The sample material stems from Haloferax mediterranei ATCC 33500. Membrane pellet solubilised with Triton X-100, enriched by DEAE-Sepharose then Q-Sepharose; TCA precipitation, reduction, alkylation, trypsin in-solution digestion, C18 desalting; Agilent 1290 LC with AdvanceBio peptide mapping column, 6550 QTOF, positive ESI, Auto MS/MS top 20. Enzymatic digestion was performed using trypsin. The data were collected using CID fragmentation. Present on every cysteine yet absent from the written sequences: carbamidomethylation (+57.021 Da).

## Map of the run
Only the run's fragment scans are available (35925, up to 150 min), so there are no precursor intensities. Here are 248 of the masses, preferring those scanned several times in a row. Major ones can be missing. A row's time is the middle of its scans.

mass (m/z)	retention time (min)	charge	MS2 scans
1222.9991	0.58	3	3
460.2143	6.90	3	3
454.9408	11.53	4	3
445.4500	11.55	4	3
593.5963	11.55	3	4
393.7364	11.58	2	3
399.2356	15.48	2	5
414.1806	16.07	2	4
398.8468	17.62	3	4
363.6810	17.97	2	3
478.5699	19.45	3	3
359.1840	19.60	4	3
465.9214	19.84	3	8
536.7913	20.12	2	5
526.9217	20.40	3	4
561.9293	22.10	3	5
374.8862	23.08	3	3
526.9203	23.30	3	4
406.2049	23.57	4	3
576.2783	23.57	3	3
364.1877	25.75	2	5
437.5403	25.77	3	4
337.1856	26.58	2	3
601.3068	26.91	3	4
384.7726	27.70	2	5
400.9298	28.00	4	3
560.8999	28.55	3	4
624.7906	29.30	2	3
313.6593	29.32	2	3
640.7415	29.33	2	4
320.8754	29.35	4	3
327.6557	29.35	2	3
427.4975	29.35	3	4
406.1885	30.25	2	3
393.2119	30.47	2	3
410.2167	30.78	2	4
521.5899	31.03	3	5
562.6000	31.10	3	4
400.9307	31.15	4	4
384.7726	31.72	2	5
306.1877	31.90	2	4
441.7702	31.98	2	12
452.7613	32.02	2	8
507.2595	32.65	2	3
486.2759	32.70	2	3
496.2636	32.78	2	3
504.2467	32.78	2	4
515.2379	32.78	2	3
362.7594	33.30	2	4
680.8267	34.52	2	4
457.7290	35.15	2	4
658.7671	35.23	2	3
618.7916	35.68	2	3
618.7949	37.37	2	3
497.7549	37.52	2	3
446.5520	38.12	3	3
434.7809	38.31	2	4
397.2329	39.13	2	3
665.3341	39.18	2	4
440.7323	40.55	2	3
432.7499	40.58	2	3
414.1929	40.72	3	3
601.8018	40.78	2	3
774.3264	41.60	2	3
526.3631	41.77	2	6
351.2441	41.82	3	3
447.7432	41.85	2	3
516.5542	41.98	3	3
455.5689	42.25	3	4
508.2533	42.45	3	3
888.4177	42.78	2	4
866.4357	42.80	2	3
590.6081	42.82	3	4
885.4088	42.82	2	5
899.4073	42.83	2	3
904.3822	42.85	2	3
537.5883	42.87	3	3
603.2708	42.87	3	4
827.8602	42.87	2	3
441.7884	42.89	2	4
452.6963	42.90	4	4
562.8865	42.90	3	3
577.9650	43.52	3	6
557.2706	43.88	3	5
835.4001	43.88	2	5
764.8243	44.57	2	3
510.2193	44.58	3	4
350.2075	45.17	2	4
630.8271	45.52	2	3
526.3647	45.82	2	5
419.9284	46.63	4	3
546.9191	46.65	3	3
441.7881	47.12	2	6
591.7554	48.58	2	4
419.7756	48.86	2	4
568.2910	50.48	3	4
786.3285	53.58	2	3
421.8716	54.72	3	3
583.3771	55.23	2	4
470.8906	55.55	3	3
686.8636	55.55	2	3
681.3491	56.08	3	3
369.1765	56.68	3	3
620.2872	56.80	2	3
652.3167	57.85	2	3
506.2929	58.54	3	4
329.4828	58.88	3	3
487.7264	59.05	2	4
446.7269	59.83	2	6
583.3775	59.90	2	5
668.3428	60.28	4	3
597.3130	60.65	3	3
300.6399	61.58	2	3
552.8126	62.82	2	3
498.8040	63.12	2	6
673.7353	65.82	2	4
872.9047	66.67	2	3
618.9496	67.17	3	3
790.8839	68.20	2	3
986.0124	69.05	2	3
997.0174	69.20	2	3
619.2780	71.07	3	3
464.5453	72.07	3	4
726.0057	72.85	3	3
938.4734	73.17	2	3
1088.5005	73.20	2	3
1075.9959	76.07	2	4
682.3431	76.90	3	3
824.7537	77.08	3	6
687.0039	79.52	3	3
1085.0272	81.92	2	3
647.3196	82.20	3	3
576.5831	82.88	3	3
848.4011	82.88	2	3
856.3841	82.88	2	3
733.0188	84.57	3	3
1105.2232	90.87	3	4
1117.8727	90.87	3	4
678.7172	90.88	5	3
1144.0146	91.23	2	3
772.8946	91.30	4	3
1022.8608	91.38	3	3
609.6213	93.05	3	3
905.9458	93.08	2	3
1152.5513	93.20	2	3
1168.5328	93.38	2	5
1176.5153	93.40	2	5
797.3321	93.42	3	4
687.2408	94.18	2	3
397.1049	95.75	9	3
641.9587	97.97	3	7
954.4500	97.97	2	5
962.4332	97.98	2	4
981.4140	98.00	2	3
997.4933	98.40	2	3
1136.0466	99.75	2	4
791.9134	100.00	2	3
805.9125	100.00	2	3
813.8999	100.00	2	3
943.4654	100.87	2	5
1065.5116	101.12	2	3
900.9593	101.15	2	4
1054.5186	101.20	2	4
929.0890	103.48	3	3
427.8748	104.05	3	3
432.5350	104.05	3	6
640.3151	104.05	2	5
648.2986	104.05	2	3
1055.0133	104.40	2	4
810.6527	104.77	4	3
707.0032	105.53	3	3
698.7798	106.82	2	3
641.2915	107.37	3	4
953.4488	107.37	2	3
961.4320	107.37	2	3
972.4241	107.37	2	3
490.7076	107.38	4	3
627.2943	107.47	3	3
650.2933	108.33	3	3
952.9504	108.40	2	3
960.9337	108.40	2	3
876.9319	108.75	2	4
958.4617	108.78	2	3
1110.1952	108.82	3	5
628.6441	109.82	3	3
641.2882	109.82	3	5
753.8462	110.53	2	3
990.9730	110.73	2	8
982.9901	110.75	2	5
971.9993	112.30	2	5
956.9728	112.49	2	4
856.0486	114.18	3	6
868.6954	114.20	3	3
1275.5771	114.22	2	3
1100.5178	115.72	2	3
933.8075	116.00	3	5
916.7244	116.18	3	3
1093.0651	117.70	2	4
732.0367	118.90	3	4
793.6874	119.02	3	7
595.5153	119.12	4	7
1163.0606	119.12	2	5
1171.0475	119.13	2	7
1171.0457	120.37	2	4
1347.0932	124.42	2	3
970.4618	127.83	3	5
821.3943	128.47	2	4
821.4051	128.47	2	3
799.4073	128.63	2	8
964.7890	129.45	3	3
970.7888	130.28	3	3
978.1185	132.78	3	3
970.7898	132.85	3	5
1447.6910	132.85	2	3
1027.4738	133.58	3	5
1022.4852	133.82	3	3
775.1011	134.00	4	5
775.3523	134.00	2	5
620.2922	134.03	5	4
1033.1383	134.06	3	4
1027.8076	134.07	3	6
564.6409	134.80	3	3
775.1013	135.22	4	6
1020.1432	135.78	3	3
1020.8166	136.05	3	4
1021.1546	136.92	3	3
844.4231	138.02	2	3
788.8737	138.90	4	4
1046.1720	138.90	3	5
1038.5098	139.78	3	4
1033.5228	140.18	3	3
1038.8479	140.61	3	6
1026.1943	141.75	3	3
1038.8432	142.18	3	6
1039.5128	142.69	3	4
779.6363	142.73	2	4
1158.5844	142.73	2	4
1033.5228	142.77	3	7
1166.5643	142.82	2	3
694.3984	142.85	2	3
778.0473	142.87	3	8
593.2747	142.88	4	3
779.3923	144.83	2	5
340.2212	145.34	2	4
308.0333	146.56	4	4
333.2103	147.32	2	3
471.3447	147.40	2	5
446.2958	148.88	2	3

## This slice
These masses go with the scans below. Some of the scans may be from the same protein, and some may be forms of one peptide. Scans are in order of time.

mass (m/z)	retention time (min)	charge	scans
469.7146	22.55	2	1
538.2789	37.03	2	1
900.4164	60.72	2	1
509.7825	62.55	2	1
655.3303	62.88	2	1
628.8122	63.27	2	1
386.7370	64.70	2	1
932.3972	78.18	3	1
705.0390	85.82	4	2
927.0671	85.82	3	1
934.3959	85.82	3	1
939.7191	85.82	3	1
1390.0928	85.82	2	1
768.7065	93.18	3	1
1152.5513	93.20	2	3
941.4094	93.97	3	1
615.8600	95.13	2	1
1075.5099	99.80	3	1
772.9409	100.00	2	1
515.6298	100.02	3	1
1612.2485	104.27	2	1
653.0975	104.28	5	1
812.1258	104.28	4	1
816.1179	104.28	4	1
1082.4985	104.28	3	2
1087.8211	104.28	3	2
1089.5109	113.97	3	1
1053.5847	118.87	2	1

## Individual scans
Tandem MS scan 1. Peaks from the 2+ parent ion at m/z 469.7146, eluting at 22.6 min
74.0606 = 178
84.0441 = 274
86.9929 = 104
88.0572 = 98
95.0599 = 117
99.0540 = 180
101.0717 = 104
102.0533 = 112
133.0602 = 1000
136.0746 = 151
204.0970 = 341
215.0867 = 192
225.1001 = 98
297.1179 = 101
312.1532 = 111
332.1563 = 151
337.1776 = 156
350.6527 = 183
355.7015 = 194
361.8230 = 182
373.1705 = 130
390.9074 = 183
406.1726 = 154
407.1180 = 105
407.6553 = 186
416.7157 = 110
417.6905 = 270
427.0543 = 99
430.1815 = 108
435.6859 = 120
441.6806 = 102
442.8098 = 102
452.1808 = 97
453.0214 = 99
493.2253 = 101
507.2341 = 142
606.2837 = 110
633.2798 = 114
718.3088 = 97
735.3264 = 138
Match: ESLYNQAN (confidence 98%)
Peak annotations: 84.04 (immonium E-H2O); 101.07 (immonium Q); 102.05 (a1); 133.06 (y1); 136.07 (immonium Y); 204.10 (y2); 312.15 (b3-H2O); 332.16 (y3); 406.17 (int(YNQ)); 493.23 (b4); 735.33 (b6)

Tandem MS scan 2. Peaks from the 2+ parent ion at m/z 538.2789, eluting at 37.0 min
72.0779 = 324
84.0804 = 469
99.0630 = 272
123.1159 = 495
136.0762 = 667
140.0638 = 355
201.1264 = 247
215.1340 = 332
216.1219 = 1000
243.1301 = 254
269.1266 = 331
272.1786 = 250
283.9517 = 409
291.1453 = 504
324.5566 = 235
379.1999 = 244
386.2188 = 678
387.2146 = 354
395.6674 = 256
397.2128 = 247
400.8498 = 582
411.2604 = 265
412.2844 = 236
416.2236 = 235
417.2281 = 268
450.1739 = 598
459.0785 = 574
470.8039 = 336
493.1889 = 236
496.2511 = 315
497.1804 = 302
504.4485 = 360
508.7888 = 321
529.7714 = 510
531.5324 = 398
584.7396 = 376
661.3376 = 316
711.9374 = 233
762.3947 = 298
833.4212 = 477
Match: ELATFQNPR (confidence 98%)
Peak annotations: 215.13 (a2); 243.13 (b2); 386.22 (y3); 397.21 (b4-H2O); 529.77 (p-NH3^2+); 661.34 (y5); 762.39 (y6); 833.42 (y7)

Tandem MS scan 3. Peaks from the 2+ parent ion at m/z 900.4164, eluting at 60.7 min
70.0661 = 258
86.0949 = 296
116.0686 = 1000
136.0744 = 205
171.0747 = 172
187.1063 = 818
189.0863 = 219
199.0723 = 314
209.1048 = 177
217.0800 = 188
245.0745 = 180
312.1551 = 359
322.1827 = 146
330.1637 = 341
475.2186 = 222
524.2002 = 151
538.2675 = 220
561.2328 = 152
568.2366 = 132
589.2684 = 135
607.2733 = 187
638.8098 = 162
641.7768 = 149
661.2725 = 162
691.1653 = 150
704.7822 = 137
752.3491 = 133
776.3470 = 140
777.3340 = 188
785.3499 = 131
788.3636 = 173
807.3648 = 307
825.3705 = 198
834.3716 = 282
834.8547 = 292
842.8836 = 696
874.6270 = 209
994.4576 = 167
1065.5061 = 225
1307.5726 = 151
Match: ESLYNQANQIAHDEAP (confidence 99%)
Peak annotations: 70.07 (immonium P); 86.09 (immonium L/I); 116.07 (y1); 136.07 (immonium Y); 187.11 (y2); 189.09 (a2); 199.07 (b2-H2O); 217.08 (b2); 245.07 (int(DE)); 312.16 (b3-H2O); 330.16 (b3); 475.22 (b4-H2O); 568.24 (y5); 589.27 (b5-H2O); 607.27 (b5); 752.35 (y7); 788.36 (b7-H2O); 807.36 (b14^2+); 834.37 (b15-NH3^2+); 842.88 (b15^2+); 994.46 (y9); 1065.51 (y10); 1307.57 (y12)

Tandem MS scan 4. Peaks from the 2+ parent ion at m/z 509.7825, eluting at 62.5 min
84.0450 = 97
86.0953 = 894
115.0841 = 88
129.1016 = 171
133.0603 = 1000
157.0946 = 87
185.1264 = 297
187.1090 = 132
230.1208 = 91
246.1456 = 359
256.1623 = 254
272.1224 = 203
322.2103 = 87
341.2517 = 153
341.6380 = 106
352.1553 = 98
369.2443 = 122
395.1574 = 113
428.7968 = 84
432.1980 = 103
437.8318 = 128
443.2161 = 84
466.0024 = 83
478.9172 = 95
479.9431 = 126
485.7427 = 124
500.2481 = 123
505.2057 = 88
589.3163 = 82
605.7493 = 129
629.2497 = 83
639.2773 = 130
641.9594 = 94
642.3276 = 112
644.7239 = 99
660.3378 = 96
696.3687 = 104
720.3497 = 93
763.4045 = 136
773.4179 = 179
Match: IAAISGPYLN (confidence 98%)
Peak annotations: 86.10 (immonium L/I); 133.06 (y1); 185.13 (b2); 246.15 (y2); 256.16 (b3); 341.25 (a4); 369.24 (b4); 763.40 (y7); 773.42 (b8)

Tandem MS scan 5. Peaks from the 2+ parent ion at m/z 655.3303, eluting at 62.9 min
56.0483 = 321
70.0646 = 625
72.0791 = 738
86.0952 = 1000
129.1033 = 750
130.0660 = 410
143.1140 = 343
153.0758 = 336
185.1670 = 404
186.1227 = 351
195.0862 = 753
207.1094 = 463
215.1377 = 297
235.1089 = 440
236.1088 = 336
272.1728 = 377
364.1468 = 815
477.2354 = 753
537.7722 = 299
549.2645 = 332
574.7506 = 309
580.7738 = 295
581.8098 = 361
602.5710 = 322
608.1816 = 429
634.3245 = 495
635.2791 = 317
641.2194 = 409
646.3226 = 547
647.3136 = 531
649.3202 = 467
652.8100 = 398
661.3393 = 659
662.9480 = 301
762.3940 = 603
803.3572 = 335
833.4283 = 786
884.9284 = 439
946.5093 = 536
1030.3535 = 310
Compared with scan 2, this peptide measures about 234.10 Da heavier. The peaks in common include scan 2's y5, y6 and y7. Moved by the same mass: that scan's b2 to 477.24 (b4 here).
Match: SFELATFQNPR (confidence 99%)
Peak annotations: 70.06 (immonium P); 86.10 (immonium L/I); 207.11 (a2); 235.11 (b2); 272.17 (y2); 364.15 (b3); 477.24 (b4); 646.32 (p-H2O^2+); 649.32 (b6); 661.34 (y5); 762.39 (y6); 833.43 (y7); 946.51 (y8)

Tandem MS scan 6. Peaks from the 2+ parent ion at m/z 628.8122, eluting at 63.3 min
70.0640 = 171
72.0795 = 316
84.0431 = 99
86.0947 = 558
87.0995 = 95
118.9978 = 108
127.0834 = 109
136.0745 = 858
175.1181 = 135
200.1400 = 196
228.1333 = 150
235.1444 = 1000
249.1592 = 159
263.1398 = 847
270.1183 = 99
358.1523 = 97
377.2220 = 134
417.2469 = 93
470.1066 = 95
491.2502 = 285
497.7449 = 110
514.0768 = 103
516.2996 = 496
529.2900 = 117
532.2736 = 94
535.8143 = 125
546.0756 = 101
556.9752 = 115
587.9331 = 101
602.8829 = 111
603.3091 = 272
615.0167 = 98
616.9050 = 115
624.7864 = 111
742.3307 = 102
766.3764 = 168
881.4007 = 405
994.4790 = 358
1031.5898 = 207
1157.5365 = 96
Match: VYLDYADELR (confidence 99%)
Peak annotations: 72.08 (immonium V); 84.04 (immonium E-H2O); 86.09 (immonium L/I); 87.10 (immonium L/I isotope); 136.07 (immonium Y); 175.12 (y1); 235.14 (a2); 263.14 (b2); 417.25 (y3); 491.25 (b4); 497.74 (y8^2+); 532.27 (y4); 603.31 (y5); 766.38 (y6); 881.40 (y7); 994.48 (y8); 1157.54 (y9)

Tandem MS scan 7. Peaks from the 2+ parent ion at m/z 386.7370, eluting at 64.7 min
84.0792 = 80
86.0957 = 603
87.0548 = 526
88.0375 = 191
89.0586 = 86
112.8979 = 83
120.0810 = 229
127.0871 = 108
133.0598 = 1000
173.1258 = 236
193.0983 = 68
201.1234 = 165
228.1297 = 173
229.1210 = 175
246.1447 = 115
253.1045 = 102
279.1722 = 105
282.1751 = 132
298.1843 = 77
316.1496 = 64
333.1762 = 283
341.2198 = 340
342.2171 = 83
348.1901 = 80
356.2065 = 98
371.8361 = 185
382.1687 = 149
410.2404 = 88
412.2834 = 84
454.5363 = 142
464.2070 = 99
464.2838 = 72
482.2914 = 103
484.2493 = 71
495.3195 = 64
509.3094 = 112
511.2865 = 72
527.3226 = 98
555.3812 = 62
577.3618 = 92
Match: LNLVSLN (confidence 90%)
Peak annotations: 86.10 (immonium L/I); 87.05 (immonium N); 133.06 (y1); 201.12 (int(SL)); 229.12 (y2-NH3); 246.14 (y2); 316.15 (y3-NH3); 333.18 (y3); 341.22 (b3); 509.31 (b5-H2O); 527.32 (b5)

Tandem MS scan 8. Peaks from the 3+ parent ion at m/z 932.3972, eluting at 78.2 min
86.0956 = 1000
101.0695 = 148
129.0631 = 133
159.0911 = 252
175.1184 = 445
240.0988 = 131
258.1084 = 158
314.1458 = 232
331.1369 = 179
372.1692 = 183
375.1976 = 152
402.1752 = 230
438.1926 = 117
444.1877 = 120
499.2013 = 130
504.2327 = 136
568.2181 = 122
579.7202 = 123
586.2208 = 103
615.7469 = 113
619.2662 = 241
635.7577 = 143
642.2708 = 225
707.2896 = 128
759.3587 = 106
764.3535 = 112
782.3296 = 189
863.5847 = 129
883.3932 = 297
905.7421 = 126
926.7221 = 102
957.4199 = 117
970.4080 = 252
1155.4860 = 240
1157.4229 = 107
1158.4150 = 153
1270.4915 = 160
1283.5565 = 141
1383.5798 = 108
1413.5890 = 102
Match: SGWANSEYM[Oxidation]DLIEQGQSTYDEAER (confidence 99%)
Peak annotations: 86.10 (immonium L/I); 101.07 (immonium Q); 159.09 (immonium W); 175.12 (y1); 240.10 (int(EQ-H2O)); 258.11 (int(EQ)); 314.15 (int(QGQ)); 331.14 (b3); 375.20 (y3); 402.18 (b4); 499.20 (b5-NH3); 504.23 (y4); 586.22 (b6-NH3); 619.27 (y5); 642.27 (y11^2+); 782.33 (y6); 883.39 (y7); 926.72 (p-NH3^3+); 970.41 (y8); 1155.49 (y10); 1157.42 (b10); 1270.49 (b11); 1283.56 (y11); 1383.58 (b12)

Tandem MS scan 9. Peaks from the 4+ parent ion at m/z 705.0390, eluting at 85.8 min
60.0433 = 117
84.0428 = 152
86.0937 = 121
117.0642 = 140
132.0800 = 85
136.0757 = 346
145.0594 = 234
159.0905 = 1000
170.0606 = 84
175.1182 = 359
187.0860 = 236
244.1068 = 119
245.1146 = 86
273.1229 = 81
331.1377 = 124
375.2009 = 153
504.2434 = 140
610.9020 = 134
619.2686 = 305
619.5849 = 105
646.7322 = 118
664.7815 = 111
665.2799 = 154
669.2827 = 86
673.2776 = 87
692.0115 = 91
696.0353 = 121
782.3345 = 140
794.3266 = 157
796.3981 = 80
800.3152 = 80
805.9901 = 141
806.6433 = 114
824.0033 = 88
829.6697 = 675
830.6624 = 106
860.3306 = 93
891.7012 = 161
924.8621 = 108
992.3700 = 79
Match: SGWANSEYMDLIEQGQSTYDEAER + a calcium ion in place of two protons (+37.947 Da) (site open) (confidence 40%)
Peak annotations: 60.04 (a1); 86.09 (immonium L/I); 117.06 (a2); 136.08 (immonium Y); 145.06 (b2); 159.09 (immonium W); 175.12 (y1); 244.11 (y4-NH3^2+); 331.14 (b3); 375.20 (y3); 504.24 (y4); 619.27 (y5); 782.33 (y6)

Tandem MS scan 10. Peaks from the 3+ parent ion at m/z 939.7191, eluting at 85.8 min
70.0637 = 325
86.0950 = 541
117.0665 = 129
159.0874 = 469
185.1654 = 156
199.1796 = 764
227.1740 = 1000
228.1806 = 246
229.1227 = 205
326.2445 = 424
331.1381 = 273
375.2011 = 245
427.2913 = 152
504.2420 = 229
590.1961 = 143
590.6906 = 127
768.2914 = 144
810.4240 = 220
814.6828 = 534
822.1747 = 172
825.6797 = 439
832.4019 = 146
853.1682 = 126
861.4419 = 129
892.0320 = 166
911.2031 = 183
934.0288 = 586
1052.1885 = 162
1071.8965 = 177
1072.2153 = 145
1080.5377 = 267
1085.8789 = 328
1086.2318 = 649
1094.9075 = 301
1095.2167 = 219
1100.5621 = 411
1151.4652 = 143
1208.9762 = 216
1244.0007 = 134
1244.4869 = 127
Match: no peptide assigned

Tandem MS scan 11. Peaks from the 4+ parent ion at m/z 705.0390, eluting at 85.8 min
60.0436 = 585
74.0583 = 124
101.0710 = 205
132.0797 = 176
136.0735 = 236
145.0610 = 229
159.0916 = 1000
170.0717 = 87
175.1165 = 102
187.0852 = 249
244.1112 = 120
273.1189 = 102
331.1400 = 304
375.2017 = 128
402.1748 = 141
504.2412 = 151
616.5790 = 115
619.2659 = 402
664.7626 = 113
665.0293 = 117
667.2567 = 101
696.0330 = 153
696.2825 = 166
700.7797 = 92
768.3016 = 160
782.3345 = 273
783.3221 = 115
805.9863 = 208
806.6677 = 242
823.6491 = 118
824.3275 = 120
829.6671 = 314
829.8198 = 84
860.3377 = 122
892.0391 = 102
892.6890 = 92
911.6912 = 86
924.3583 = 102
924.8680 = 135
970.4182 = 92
Match: SGWANSEYMDLIEQGQSTYDEAER, carrying a potassium ion in place of a proton (+37.956 Da) at an undetermined site (confidence 40%)
Peak annotations: 60.04 (a1); 101.07 (immonium Q); 136.07 (immonium Y); 145.06 (b2); 159.09 (immonium W); 175.12 (y1); 244.11 (y4-NH3^2+); 273.12 (int(ANS)); 331.14 (b3); 375.20 (y3); 402.17 (b4); 504.24 (y4); 619.27 (y5); 700.78 (p-NH3^4+); 782.33 (y6); 970.42 (y8)

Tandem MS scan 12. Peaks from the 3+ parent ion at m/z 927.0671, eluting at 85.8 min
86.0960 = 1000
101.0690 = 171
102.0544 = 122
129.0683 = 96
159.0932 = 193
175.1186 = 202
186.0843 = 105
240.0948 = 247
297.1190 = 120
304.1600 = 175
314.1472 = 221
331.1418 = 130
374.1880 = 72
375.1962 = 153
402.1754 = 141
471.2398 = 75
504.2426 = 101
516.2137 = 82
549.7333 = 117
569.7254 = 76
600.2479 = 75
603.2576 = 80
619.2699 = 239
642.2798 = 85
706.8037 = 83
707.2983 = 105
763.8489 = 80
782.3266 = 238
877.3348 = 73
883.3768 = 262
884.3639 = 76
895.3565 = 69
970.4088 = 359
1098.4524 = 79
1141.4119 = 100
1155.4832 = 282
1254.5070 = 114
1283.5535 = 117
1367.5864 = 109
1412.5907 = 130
Relative to scan 8, the neutral mass is about 15.99 Da lighter. Shared peaks include scan 8's y4, y5, y6, y7, y8, y10, y11 and y11^2+. Moved by the same mass: scan 8's b10 to 1141.41, b11 to 1254.51, b12 to 1367.59.
Match: SGWANSEYMDLIEQGQSTYDEAER (confidence 99%)
Peak annotations: 86.10 (immonium L/I); 102.05 (immonium E); 159.09 (immonium W); 175.12 (y1); 304.16 (y2); 314.15 (int(QGQ)); 331.14 (b3); 375.20 (y3); 402.18 (b4); 504.24 (y4); 516.21 (b5); 549.73 (y9^2+); 569.73 (y10-NH3^2+); 603.26 (b6); 619.27 (y5); 642.28 (y11^2+); 706.80 (y12^2+); 782.33 (y6); 877.33 (b8-H2O); 883.38 (y7); 895.36 (b8); 970.41 (y8); 1098.45 (y9); 1141.41 (b10); 1155.48 (y10); 1254.51 (b11); 1283.55 (y11); 1367.59 (b12); 1412.59 (y12)

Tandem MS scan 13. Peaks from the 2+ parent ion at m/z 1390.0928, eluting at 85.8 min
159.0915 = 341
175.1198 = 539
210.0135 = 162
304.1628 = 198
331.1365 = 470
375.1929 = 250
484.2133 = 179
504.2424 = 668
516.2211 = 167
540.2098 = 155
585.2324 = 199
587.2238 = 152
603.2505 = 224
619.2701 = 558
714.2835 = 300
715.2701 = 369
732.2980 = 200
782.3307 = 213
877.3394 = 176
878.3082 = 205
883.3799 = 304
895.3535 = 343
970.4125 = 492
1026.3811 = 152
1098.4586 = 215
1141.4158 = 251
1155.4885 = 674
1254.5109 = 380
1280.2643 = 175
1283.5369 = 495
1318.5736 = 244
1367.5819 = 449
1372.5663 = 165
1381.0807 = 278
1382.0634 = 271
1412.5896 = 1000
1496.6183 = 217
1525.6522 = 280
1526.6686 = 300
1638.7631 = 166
Same neutral mass as scan 12, at another charge and at about the same time. The peaks in common include that scan's y5, y6, y7, y8, y9, y10, y11 and y12.
Match: SGWANSEYMDLIEQGQSTYDEAER (confidence 99%)
Peak annotations: 159.09 (immonium W); 175.12 (y1); 304.16 (y2); 331.14 (b3); 375.19 (y3); 504.24 (y4); 516.22 (b5); 585.23 (b6-H2O); 603.25 (b6); 619.27 (y5); 714.28 (b7-H2O); 715.27 (b7-NH3); 732.30 (b7); 782.33 (y6); 877.34 (b8-H2O); 883.38 (y7); 895.35 (b8); 970.41 (y8); 1026.38 (b9); 1098.46 (y9); 1141.42 (b10); 1155.49 (y10); 1254.51 (b11); 1283.54 (y11); 1367.58 (b12); 1381.08 (p-H2O^2+); 1412.59 (y12); 1496.62 (b13); 1525.65 (y13); 1526.67 (y13 isotope); 1638.76 (y14)

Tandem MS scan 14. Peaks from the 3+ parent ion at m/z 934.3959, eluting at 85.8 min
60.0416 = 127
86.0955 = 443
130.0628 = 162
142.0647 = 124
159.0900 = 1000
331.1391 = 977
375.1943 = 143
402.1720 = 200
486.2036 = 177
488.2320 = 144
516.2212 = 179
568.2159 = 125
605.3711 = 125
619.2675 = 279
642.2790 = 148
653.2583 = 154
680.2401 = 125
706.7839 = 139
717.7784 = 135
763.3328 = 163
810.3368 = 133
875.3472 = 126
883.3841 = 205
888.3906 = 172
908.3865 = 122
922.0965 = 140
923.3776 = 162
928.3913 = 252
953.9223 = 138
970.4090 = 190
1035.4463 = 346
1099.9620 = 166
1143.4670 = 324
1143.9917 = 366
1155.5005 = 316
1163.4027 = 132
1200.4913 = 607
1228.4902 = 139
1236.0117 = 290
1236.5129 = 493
Relative to scan 12, the neutral mass is about 21.99 Da heavier. Recurring here: scan 12's b4, b5, y3, y5, y7, y8, y10 and y11^2+. Moved by the same mass: scan 12's b10 to 1163.40.
Match: SGWANSEYMDLIEQGQSTYDEAER with a sodium ion in place of a proton (+21.982 Da); the site is not settled (confidence 90%)
Peak annotations: 86.10 (immonium L/I); 159.09 (immonium W); 331.14 (b3); 375.19 (y3); 402.17 (b4); 516.22 (b5); 619.27 (y5); 642.28 (y11^2+); 763.33 (y13^2+); 883.38 (y7); 888.39 (y15^2+); 928.39 (p-H2O^3+); 953.92 (y16^2+); 970.41 (y8); 1035.45 (y17^2+); 1099.96 (y18^2+); 1143.47 (y19^2+); 1155.50 (y10); 1163.40 (b10); 1200.49 (y20^2+); 1236.01 (y21^2+); 1236.51 (y21^2+ isotope)

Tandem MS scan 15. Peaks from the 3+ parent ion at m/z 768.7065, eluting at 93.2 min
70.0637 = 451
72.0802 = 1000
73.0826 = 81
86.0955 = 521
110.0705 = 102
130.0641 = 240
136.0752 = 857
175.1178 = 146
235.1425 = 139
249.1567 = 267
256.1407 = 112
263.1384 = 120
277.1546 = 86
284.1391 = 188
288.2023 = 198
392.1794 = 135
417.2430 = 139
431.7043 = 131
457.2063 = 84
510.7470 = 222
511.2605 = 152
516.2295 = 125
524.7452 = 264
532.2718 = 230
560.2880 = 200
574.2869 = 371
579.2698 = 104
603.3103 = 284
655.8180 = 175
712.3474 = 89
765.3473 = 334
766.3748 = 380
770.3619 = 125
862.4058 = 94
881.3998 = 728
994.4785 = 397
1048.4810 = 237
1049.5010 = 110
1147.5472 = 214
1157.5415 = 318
Compared with scan 6, the neutral mass is about 1047.49 Da heavier. The peaks in common include that scan's y1, y3, y4, y5, y6, y7, y8 and y9.
Match: QIAHDEAPWVYLDYADELR (confidence 99%)
Peak annotations: 70.06 (immonium P); 72.08 (immonium V); 73.08 (immonium V isotope); 86.10 (immonium L/I); 110.07 (immonium H); 136.08 (immonium Y); 175.12 (y1); 235.14 (int(VY-CO)); 249.16 (int(YL-CO)); 263.14 (int(VY)); 277.15 (int(YL)); 284.14 (int(PW)); 288.20 (y2); 392.18 (int(YLD)); 417.24 (y3); 431.70 (b8^2+); 516.23 (b9-NH3^2+); 524.75 (b9^2+); 532.27 (y4); 574.29 (b10^2+); 579.27 (y9^2+); 603.31 (y5); 655.82 (b11^2+); 712.35 (b12^2+); 765.35 (b7); 766.37 (y6); 862.41 (b8); 881.40 (y7); 994.48 (y8); 1048.48 (b9); 1147.55 (b10); 1157.54 (y9)

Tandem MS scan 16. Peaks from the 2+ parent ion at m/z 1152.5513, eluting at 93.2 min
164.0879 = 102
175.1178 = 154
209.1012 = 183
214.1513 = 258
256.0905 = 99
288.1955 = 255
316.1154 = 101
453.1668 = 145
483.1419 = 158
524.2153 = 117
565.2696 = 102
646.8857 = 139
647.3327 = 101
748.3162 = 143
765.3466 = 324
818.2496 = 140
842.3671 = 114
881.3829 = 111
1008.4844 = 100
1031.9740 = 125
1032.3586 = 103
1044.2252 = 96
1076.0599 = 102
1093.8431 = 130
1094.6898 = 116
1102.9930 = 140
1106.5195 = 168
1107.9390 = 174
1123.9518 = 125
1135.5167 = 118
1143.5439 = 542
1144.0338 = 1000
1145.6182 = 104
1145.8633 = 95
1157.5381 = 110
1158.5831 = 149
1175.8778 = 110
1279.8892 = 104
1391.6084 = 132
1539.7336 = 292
Same neutral mass as scan 15, at another charge and at about the same time. Recurring here: that scan's b7, y1 and y9.
Match: QIAHDEAPWVYLDYADELR (confidence 90%)
Peak annotations: 175.12 (y1); 209.10 (int(AH)); 214.15 (a2); 453.17 (int(AHDE)); 565.27 (b5); 748.32 (b7-NH3); 765.35 (b7); 1031.97 (y17^2+); 1143.54 (p-H2O^2+); 1144.03 (p-NH3^2+); 1157.54 (y9); 1539.73 (y12)

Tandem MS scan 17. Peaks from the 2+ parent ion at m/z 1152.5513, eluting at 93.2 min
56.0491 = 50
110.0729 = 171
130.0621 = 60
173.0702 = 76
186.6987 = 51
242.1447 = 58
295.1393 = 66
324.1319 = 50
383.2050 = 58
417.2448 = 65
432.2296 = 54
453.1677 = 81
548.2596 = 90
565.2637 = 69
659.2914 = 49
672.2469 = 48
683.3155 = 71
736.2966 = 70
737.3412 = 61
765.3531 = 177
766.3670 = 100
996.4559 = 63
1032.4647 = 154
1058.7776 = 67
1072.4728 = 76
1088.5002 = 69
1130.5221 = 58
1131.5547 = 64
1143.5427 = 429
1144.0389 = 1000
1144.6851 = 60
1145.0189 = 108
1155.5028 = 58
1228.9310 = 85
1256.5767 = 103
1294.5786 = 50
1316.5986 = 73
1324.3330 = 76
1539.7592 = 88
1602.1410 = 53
Same precursor as scan 16 and at about the same time. Shared peaks include scan 16's b5, b7 and y12.
Match: QIAHDEAPWVYLDYADELR (confidence 75%)
Peak annotations: 110.07 (immonium H); 383.21 (int(PWV)); 417.24 (y3); 432.23 (b4-H2O); 453.17 (int(AHDE)); 565.26 (b5); 765.35 (b7); 766.37 (y6); 996.46 (y16^2+); 1088.50 (y18^2+); 1130.52 (b10-NH3); 1143.54 (p-H2O^2+); 1144.04 (p-NH3^2+); 1539.76 (y12)

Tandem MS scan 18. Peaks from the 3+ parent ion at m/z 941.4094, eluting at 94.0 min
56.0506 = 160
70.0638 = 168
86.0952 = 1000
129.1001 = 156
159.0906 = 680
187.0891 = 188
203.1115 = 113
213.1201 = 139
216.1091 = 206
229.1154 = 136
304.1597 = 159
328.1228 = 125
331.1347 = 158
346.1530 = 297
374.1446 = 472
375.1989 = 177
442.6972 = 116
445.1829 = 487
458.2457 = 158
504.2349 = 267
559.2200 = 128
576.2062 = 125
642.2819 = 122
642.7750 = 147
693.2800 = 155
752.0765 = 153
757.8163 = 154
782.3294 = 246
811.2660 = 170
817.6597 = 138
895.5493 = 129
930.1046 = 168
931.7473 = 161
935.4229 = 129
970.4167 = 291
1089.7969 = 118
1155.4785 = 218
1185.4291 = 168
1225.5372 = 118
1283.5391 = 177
Match: [Carbamyl]-SGWANSEYMDLIEQGQSTYDEAER (confidence 40%)
Peak annotations: 86.10 (immonium L/I); 159.09 (immonium W); 229.12 (int(DL)); 304.16 (y2); 346.15 (a3); 374.14 (b3); 375.20 (y3); 445.18 (b4); 504.23 (y4); 559.22 (b5); 642.28 (y11^2+); 782.33 (y6); 970.42 (y8); 1155.48 (y10); 1283.54 (y11)

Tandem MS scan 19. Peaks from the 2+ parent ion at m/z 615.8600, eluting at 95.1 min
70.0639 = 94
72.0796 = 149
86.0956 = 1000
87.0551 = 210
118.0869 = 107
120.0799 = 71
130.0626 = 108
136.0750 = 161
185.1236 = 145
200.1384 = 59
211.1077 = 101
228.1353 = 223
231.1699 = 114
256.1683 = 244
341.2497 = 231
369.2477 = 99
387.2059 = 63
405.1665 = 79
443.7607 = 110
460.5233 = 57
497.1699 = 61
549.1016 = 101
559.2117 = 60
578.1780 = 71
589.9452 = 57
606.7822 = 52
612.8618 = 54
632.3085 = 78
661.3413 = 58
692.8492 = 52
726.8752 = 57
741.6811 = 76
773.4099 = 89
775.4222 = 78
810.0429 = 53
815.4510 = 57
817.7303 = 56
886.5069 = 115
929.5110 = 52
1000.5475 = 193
Relative to scan 4, the neutral mass is about 212.15 Da heavier. The peaks in common include that scan's b3, b4 and b8.
Match: IAAISGPYLNLV (confidence 99%)
Peak annotations: 70.06 (immonium P); 72.08 (immonium V); 86.10 (immonium L/I); 87.06 (immonium N); 118.09 (y1); 136.08 (immonium Y); 200.14 (int(LN-CO)); 228.14 (int(LN)); 231.17 (y2); 256.17 (b3); 369.25 (b4); 773.41 (b8); 775.42 (y7); 886.51 (b9); 1000.55 (b10)

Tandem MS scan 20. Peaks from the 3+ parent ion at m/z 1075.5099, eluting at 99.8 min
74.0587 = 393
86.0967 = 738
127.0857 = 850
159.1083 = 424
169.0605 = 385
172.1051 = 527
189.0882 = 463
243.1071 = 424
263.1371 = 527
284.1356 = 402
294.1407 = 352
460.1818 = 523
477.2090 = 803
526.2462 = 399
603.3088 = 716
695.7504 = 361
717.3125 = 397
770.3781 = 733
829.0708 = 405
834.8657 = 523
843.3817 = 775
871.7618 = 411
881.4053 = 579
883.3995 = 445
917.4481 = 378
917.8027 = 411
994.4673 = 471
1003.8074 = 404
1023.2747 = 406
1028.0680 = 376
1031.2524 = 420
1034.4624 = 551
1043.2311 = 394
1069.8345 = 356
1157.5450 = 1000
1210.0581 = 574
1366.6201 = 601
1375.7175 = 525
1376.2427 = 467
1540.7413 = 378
Match: ESLYNQAN[Deamidated]QIAHDEAPWVYLDYADELR (confidence 40%) or ESLYNQANQ[Deamidated]IAHDEAPWVYLDYADELR (confidence 20%) or ESLYNQANQIAHDEAPWVYLDYADELR selected as M+1 (confidence 15%)
Peak annotations for the leading candidate: 86.10 (immonium L/I); 189.09 (a2); 243.11 (int(NQ)); 263.14 (int(VY)); 477.21 (int(YNQA)); 603.31 (y5); 717.31 (b6-H2O); 770.38 (y12^2+); 834.87 (b15-NH3^2+); 843.38 (b15^2+); 881.41 (y7); 883.40 (b16-NH3^2+); 994.47 (y8); 1034.46 (b18^2+); 1069.83 (p-NH3^3+); 1157.55 (y9); 1210.06 (y20^2+); 1366.62 (y23^2+)

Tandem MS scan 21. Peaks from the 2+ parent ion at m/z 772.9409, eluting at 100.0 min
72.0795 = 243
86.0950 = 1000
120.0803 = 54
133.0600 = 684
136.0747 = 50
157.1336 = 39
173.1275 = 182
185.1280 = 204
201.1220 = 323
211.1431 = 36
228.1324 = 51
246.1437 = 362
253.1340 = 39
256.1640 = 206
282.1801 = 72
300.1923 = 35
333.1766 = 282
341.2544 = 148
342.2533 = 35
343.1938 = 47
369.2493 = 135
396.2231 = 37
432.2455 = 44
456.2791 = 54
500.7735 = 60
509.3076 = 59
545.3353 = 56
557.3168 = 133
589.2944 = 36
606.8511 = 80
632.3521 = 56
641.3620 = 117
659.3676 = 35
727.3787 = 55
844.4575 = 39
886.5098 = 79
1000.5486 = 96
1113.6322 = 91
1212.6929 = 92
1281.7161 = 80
Compared with scan 19, this peptide measures about 314.16 Da heavier. The peaks in common include that scan's b3, b4, b9 and b10. Moved by the same mass: scan 19's y1 to 432.25 (y4 here), y2 to 545.34 (y5 here).
Match: IAAISGPYLNLVSLN (confidence 99%)
Peak annotations: 72.08 (immonium V); 86.10 (immonium L/I); 133.06 (y1); 136.07 (immonium Y); 157.13 (a2); 173.13 (int(IS-CO)); 185.13 (b2); 201.12 (int(IS)); 228.13 (y2-H2O); 246.14 (y2); 256.16 (b3); 282.18 (int(LVS-H2O)); 300.19 (int(LVS)); 333.18 (y3); 341.25 (a4); 369.25 (b4); 432.25 (y4); 456.28 (b5); 545.34 (y5); 641.36 (y6-H2O); 659.37 (y6); 886.51 (b9); 1000.55 (b10); 1113.63 (b11); 1212.69 (b12); 1281.72 (b13-H2O)

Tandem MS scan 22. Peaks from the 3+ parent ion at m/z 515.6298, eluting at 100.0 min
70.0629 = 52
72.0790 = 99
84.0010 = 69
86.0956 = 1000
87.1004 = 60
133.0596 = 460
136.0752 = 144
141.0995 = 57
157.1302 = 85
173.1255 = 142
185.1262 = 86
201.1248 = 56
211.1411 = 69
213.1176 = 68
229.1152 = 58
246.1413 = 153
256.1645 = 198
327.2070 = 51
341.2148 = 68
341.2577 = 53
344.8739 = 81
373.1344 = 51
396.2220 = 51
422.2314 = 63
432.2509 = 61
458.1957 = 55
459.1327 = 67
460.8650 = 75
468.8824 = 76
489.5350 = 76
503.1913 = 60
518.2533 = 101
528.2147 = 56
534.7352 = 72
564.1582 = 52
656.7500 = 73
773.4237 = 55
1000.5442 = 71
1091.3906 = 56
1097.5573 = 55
The same neutral mass as scan 21, in a different charge state and at about the same time. Shared peaks include that scan's b2, b3, b10, y1, y2 and y4.
Match: IAAISGPYLNLVSLN (confidence 99%)
Peak annotations: 70.06 (immonium P); 72.08 (immonium V); 86.10 (immonium L/I); 87.10 (immonium L/I isotope); 133.06 (y1); 136.08 (immonium Y); 185.13 (b2); 229.12 (y2-NH3); 246.14 (y2); 256.16 (b3); 341.21 (int(LNL)); 432.25 (y4); 773.42 (b8); 1000.54 (b10)

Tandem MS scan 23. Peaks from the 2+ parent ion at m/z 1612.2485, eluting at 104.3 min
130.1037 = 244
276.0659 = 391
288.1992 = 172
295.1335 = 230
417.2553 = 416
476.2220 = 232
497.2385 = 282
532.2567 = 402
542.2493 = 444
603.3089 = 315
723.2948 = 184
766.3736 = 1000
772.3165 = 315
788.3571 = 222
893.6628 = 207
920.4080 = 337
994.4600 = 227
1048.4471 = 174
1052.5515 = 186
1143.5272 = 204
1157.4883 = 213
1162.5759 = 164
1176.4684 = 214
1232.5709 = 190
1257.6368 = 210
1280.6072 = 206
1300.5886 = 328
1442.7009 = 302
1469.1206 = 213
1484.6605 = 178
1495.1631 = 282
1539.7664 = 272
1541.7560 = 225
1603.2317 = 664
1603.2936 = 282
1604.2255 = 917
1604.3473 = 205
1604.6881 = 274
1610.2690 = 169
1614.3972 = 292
Against scan 15, this peptide measures about 919.38 Da heavier. Recurring here: scan 15's y2, y5 and y6.
Match: ESLYNQANQIAHDEAPWVYLDYADELR (confidence 90%)
Peak annotations: 288.20 (y2); 603.31 (y5); 766.37 (y6); 788.36 (b7-H2O); 920.41 (b8); 1143.53 (b10-H2O); 1232.57 (b11); 1300.59 (y22-NH3^2+); 1442.70 (y11); 1484.66 (b13); 1539.77 (y12); 1603.23 (p-H2O^2+)

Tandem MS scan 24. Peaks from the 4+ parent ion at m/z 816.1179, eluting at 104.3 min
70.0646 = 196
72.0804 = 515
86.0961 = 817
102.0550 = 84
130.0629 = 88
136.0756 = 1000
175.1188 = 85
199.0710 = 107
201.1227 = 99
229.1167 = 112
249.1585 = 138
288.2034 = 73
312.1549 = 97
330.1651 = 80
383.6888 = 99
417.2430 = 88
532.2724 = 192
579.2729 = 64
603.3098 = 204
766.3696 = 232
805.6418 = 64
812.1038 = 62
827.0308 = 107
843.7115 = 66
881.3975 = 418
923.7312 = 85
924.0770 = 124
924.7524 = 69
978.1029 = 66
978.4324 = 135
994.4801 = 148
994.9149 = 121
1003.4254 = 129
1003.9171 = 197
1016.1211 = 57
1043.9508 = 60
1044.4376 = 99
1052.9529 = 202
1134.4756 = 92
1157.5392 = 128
Match: ESLYNQANQIAHDEAPWVYLDYADELR and a calcium ion in place of two protons (+37.947 Da), position not fixed by the fragments (confidence 40%)
Peak annotations: 70.06 (immonium P); 72.08 (immonium V); 86.10 (immonium L/I); 102.06 (a1); 136.08 (immonium Y); 175.12 (y1); 199.07 (b2-H2O); 201.12 (int(SL)); 229.12 (int(LD)); 288.20 (y2); 312.15 (b3-H2O); 330.17 (b3); 383.69 (y6^2+); 417.24 (y3); 532.27 (y4); 579.27 (y9^2+); 603.31 (y5); 766.37 (y6); 881.40 (y7); 923.73 (y23^3+); 978.10 (y24^3+); 978.43 (y24^3+ isotope); 994.48 (y8); 994.91 (b17-NH3^2+); 1003.43 (b17^2+); 1043.95 (b18-H2O^2+); 1044.44 (b18-NH3^2+); 1052.95 (b18^2+); 1134.48 (b19^2+); 1157.54 (y9)

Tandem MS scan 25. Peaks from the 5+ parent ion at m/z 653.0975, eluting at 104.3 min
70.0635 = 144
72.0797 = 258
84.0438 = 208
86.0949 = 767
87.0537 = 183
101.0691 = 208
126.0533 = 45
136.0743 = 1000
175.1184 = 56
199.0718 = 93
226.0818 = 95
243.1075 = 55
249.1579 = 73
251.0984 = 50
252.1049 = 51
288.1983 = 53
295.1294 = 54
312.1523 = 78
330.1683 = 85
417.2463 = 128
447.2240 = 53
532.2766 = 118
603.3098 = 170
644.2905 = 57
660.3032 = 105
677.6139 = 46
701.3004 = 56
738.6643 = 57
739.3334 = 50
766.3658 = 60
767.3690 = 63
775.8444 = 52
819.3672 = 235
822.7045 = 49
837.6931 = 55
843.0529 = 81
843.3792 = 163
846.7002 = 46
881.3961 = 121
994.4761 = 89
Match: ESLYNQANQIAHDEAPWVYLDYADELR and a potassium ion in place of a proton (+37.956 Da), position not fixed by the fragments (confidence 40%)
Peak annotations: 70.06 (immonium P); 72.08 (immonium V); 84.04 (immonium E-H2O); 86.09 (immonium L/I); 87.05 (immonium N); 101.07 (immonium Q); 136.07 (immonium Y); 175.12 (y1); 199.07 (b2-H2O); 243.11 (int(NQ)); 288.20 (y2); 312.15 (b3-H2O); 330.17 (b3); 417.25 (y3); 532.28 (y4); 603.31 (y5); 738.66 (y18^3+); 766.37 (y6); 819.37 (y20^3+); 843.05 (y21^3+); 881.40 (y7); 994.48 (y8)

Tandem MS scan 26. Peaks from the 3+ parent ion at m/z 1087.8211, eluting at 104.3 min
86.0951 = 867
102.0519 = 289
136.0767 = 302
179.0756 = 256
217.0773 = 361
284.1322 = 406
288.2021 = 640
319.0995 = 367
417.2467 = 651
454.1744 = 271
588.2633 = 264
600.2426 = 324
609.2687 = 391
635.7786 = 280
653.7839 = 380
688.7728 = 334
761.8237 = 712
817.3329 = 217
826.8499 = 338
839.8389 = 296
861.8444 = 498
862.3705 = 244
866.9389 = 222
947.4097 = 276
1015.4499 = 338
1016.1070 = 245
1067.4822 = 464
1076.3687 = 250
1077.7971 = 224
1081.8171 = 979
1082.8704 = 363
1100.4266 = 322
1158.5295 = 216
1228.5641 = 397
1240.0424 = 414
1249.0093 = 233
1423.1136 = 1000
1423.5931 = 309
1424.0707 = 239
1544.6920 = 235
Match: no confident match

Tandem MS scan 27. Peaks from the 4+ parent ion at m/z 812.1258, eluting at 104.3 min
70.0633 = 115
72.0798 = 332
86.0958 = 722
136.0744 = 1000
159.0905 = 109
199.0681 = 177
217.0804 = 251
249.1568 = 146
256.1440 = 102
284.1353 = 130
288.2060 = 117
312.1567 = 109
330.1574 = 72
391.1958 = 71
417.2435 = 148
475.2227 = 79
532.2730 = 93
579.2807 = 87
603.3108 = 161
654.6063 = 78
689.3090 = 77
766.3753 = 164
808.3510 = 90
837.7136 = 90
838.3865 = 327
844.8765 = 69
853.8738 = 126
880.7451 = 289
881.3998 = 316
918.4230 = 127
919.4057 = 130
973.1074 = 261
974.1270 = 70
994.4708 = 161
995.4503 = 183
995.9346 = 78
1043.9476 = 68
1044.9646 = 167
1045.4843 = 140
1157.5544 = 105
Compared with scan 23, this peptide measures about 21.99 Da heavier. Recurring here: that scan's y2, y5 and y6.
Match: ESLYNQANQIAHDEAPWVYLDYADELR, carrying a sodium ion in place of a proton (+21.982 Da) at an undetermined site (confidence 90%)
Peak annotations: 70.06 (immonium P); 72.08 (immonium V); 86.10 (immonium L/I); 136.07 (immonium Y); 159.09 (immonium W); 199.07 (b2-H2O); 217.08 (b2); 288.21 (y2); 312.16 (b3-H2O); 391.20 (int(LYN)); 417.24 (y3); 475.22 (b4-H2O); 532.27 (y4); 579.28 (y9^2+); 603.31 (y5); 766.38 (y6); 837.71 (y21^3+); 844.88 (b15-H2O^2+); 853.87 (b15^2+); 881.40 (y7); 918.42 (y23^3+); 994.47 (y8); 995.45 (b17^2+); 1044.96 (b18^2+); 1157.55 (y9)

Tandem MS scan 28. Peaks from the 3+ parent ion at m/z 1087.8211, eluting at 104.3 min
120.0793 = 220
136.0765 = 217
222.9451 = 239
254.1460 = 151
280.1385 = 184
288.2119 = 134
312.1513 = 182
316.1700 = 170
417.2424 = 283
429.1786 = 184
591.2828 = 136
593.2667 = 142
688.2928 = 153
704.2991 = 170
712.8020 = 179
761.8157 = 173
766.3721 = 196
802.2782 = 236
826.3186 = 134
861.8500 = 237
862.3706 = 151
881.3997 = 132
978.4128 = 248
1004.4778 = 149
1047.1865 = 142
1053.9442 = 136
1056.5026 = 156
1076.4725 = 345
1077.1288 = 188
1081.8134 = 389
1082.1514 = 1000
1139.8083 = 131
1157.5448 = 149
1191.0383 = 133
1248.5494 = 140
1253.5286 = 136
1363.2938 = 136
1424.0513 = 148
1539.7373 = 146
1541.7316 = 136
Match: ESLYNQANQIAHDEAPWVYLDYADELR, carrying a calcium ion in place of two protons (+37.947 Da) at an undetermined site (confidence 40%)
Peak annotations: 136.08 (immonium Y); 417.24 (y3); 704.30 (b12^2+); 761.82 (b13^2+); 766.37 (y6); 826.32 (b7-H2O); 861.85 (b15^2+); 881.40 (y7); 1081.81 (p-H2O^3+); 1082.15 (p-NH3^3+); 1157.54 (y9); 1191.04 (b20^2+); 1248.55 (b21^2+); 1253.53 (b11-NH3); 1539.74 (y12)

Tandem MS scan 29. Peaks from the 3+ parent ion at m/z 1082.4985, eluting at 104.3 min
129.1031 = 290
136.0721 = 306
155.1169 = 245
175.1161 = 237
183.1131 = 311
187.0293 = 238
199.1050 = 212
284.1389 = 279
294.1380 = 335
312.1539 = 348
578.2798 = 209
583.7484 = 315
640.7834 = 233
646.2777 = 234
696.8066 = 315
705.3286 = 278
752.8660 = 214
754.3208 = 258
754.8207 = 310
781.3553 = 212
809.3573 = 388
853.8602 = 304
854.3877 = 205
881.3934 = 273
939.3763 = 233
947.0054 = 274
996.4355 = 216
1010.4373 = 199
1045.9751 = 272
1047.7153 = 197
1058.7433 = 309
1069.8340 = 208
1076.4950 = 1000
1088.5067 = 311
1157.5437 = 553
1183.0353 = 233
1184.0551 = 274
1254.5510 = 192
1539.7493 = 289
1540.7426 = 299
Match: ESLYNQANQIAHDEAPWVYLDYADELR and a sodium ion in place of a proton (+21.982 Da), position not fixed by the fragments (confidence 40%)
Peak annotations: 136.07 (immonium Y); 175.12 (y1); 809.36 (b14-H2O^2+); 853.86 (b15^2+); 881.39 (y7); 996.44 (y16^2+); 1076.50 (p-H2O^3+); 1088.51 (y18^2+); 1157.54 (y9); 1183.04 (b20^2+); 1254.55 (b11); 1539.75 (y12); 1540.74 (y12 isotope)

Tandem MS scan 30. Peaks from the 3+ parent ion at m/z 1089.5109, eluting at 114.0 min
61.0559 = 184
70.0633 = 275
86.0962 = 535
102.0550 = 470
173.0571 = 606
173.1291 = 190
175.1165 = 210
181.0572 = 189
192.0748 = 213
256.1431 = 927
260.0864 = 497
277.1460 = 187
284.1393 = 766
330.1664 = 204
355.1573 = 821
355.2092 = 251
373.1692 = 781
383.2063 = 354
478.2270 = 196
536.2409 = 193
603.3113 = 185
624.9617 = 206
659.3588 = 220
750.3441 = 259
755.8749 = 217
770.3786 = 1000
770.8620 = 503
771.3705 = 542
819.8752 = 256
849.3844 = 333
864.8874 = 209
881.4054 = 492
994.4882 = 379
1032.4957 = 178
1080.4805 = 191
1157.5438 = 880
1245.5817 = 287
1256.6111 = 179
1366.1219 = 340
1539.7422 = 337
Match: [Carbamyl]-ESLYNQANQIAHDEAPWVYLDYADELR (confidence 40%)
Peak annotations: 70.06 (immonium P); 86.10 (immonium L/I); 102.06 (immonium E); 173.06 (b1); 175.12 (y1); 256.14 (int(PW-CO)); 260.09 (b2); 284.14 (int(PW)); 355.16 (b3-H2O); 373.17 (b3); 383.21 (int(PWV)); 478.23 (int(SLYN)); 536.24 (b4); 603.31 (y5); 659.36 (int(PWVYL)); 770.38 (y12^2+); 819.88 (b14-H2O^2+); 849.38 (b7); 881.41 (y7); 994.49 (y8); 1157.54 (y9); 1256.61 (y10); 1366.12 (y23^2+); 1539.74 (y12)

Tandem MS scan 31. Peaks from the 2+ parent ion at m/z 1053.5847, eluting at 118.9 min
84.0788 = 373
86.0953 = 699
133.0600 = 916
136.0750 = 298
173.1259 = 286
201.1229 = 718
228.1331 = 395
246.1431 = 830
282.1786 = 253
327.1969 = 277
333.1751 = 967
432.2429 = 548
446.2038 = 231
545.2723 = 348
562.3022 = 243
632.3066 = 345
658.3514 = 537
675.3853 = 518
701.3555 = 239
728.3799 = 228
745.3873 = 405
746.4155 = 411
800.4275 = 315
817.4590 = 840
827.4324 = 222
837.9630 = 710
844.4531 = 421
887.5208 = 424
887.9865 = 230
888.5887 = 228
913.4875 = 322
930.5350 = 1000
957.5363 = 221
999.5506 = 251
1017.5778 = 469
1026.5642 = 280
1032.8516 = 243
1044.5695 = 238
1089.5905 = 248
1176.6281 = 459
Against scan 22, this peptide measures about 561.29 Da heavier. Shared peaks include scan 22's y1, y2 and y4. Shifted by that mass: that scan's b2 to 746.42 (b7 here), b3 to 817.46 (b8 here).
Match: VSGFK[Carbamyl]IAAISGPYLNLVSLN (confidence 85%)
Peak annotations: 86.10 (immonium L/I); 133.06 (y1); 136.08 (immonium Y); 173.13 (int(IS-CO)); 201.12 (int(IS)); 228.13 (y2-H2O); 246.14 (y2); 333.18 (y3); 432.24 (y4); 545.27 (b5-NH3); 562.30 (b5); 658.35 (b6-NH3); 675.39 (b6); 746.42 (b7); 800.43 (b8-NH3); 817.46 (b8); 837.96 (b16^2+); 930.54 (b9); 999.55 (b10-H2O); 1017.58 (b10); 1044.57 (p-H2O^2+); 1089.59 (y10); 1176.63 (y11)

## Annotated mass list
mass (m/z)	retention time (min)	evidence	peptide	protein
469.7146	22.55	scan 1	ESLYNQAN	oppA
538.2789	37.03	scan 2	ELATFQNPR	oppA
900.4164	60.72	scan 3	ESLYNQANQIAHDEAP	oppA
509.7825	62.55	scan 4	IAAISGPYLN	oppA
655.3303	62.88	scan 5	SFELATFQNPR	oppA
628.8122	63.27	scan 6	VYLDYADELR	oppA
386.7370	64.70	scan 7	LNLVSLN	oppA
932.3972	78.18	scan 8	SGWANSEYM[Oxidation]DLIEQGQSTYDEAER	oppA
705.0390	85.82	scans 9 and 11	SGWANSEYMDLIEQGQSTYDEAER with a potassium ion in place of a proton (+37.956 Da) (unlocalised) (only a guess)	oppA, if the peptide is right
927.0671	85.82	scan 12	SGWANSEYMDLIEQGQSTYDEAER	oppA
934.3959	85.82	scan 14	SGWANSEYMDLIEQGQSTYDEAER + a sodium ion in place of a proton (+21.982 Da) (site open)	oppA
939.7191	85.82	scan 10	unknown	-
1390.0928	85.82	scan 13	SGWANSEYMDLIEQGQSTYDEAER	oppA
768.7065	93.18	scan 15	QIAHDEAPWVYLDYADELR	oppA
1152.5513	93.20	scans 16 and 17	QIAHDEAPWVYLDYADELR	oppA
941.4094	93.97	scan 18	[Carbamyl]-SGWANSEYMDLIEQGQSTYDEAER (only a guess)	oppA, if the peptide is right
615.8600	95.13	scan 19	IAAISGPYLNLV	oppA
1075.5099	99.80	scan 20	ESLYNQAN[Deamidated]QIAHDEAPWVYLDYADELR (only a guess)	oppA, if the peptide is right
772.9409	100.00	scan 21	IAAISGPYLNLVSLN	oppA
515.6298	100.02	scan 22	IAAISGPYLNLVSLN	oppA
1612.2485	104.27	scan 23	ESLYNQANQIAHDEAPWVYLDYADELR	oppA
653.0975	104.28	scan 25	ESLYNQANQIAHDEAPWVYLDYADELR with a potassium ion in place of a proton (+37.956 Da); the site is not settled (only a guess)	oppA, if the peptide is right
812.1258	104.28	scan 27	ESLYNQANQIAHDEAPWVYLDYADELR with a sodium ion in place of a proton (+21.982 Da) (unlocalised)	oppA
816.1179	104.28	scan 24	ESLYNQANQIAHDEAPWVYLDYADELR + a calcium ion in place of two protons (+37.947 Da) (site open) (only a guess)	oppA, if the peptide is right
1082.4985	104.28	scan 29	ESLYNQANQIAHDEAPWVYLDYADELR plus a sodium ion in place of a proton (+21.982 Da), site not determined (only a guess)	oppA, if the peptide is right
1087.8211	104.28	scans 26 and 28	ESLYNQANQIAHDEAPWVYLDYADELR, carrying a calcium ion in place of two protons (+37.947 Da) at an undetermined site (only a guess)	oppA, if the peptide is right
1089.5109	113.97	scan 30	[Carbamyl]-ESLYNQANQIAHDEAPWVYLDYADELR (only a guess)	oppA, if the peptide is right
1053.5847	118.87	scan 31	VSGFK[Carbamyl]IAAISGPYLNLVSLN	oppA

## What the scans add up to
- Scans 1, 2, 3, 4, 5, 6, 7, 8, 12, 13, 14, 15, 16, 19, 21, 22, 23, 27 and 31: 13 peptides of ABC transporter substrate-binding protein (oppA, I3R270). These scans cover residues 393-403, 497-547 and 553-572 of its 572 residues. Scans 9, 11, 17, 18, 20, 24, 25, 28, 29 and 30 may belong here too.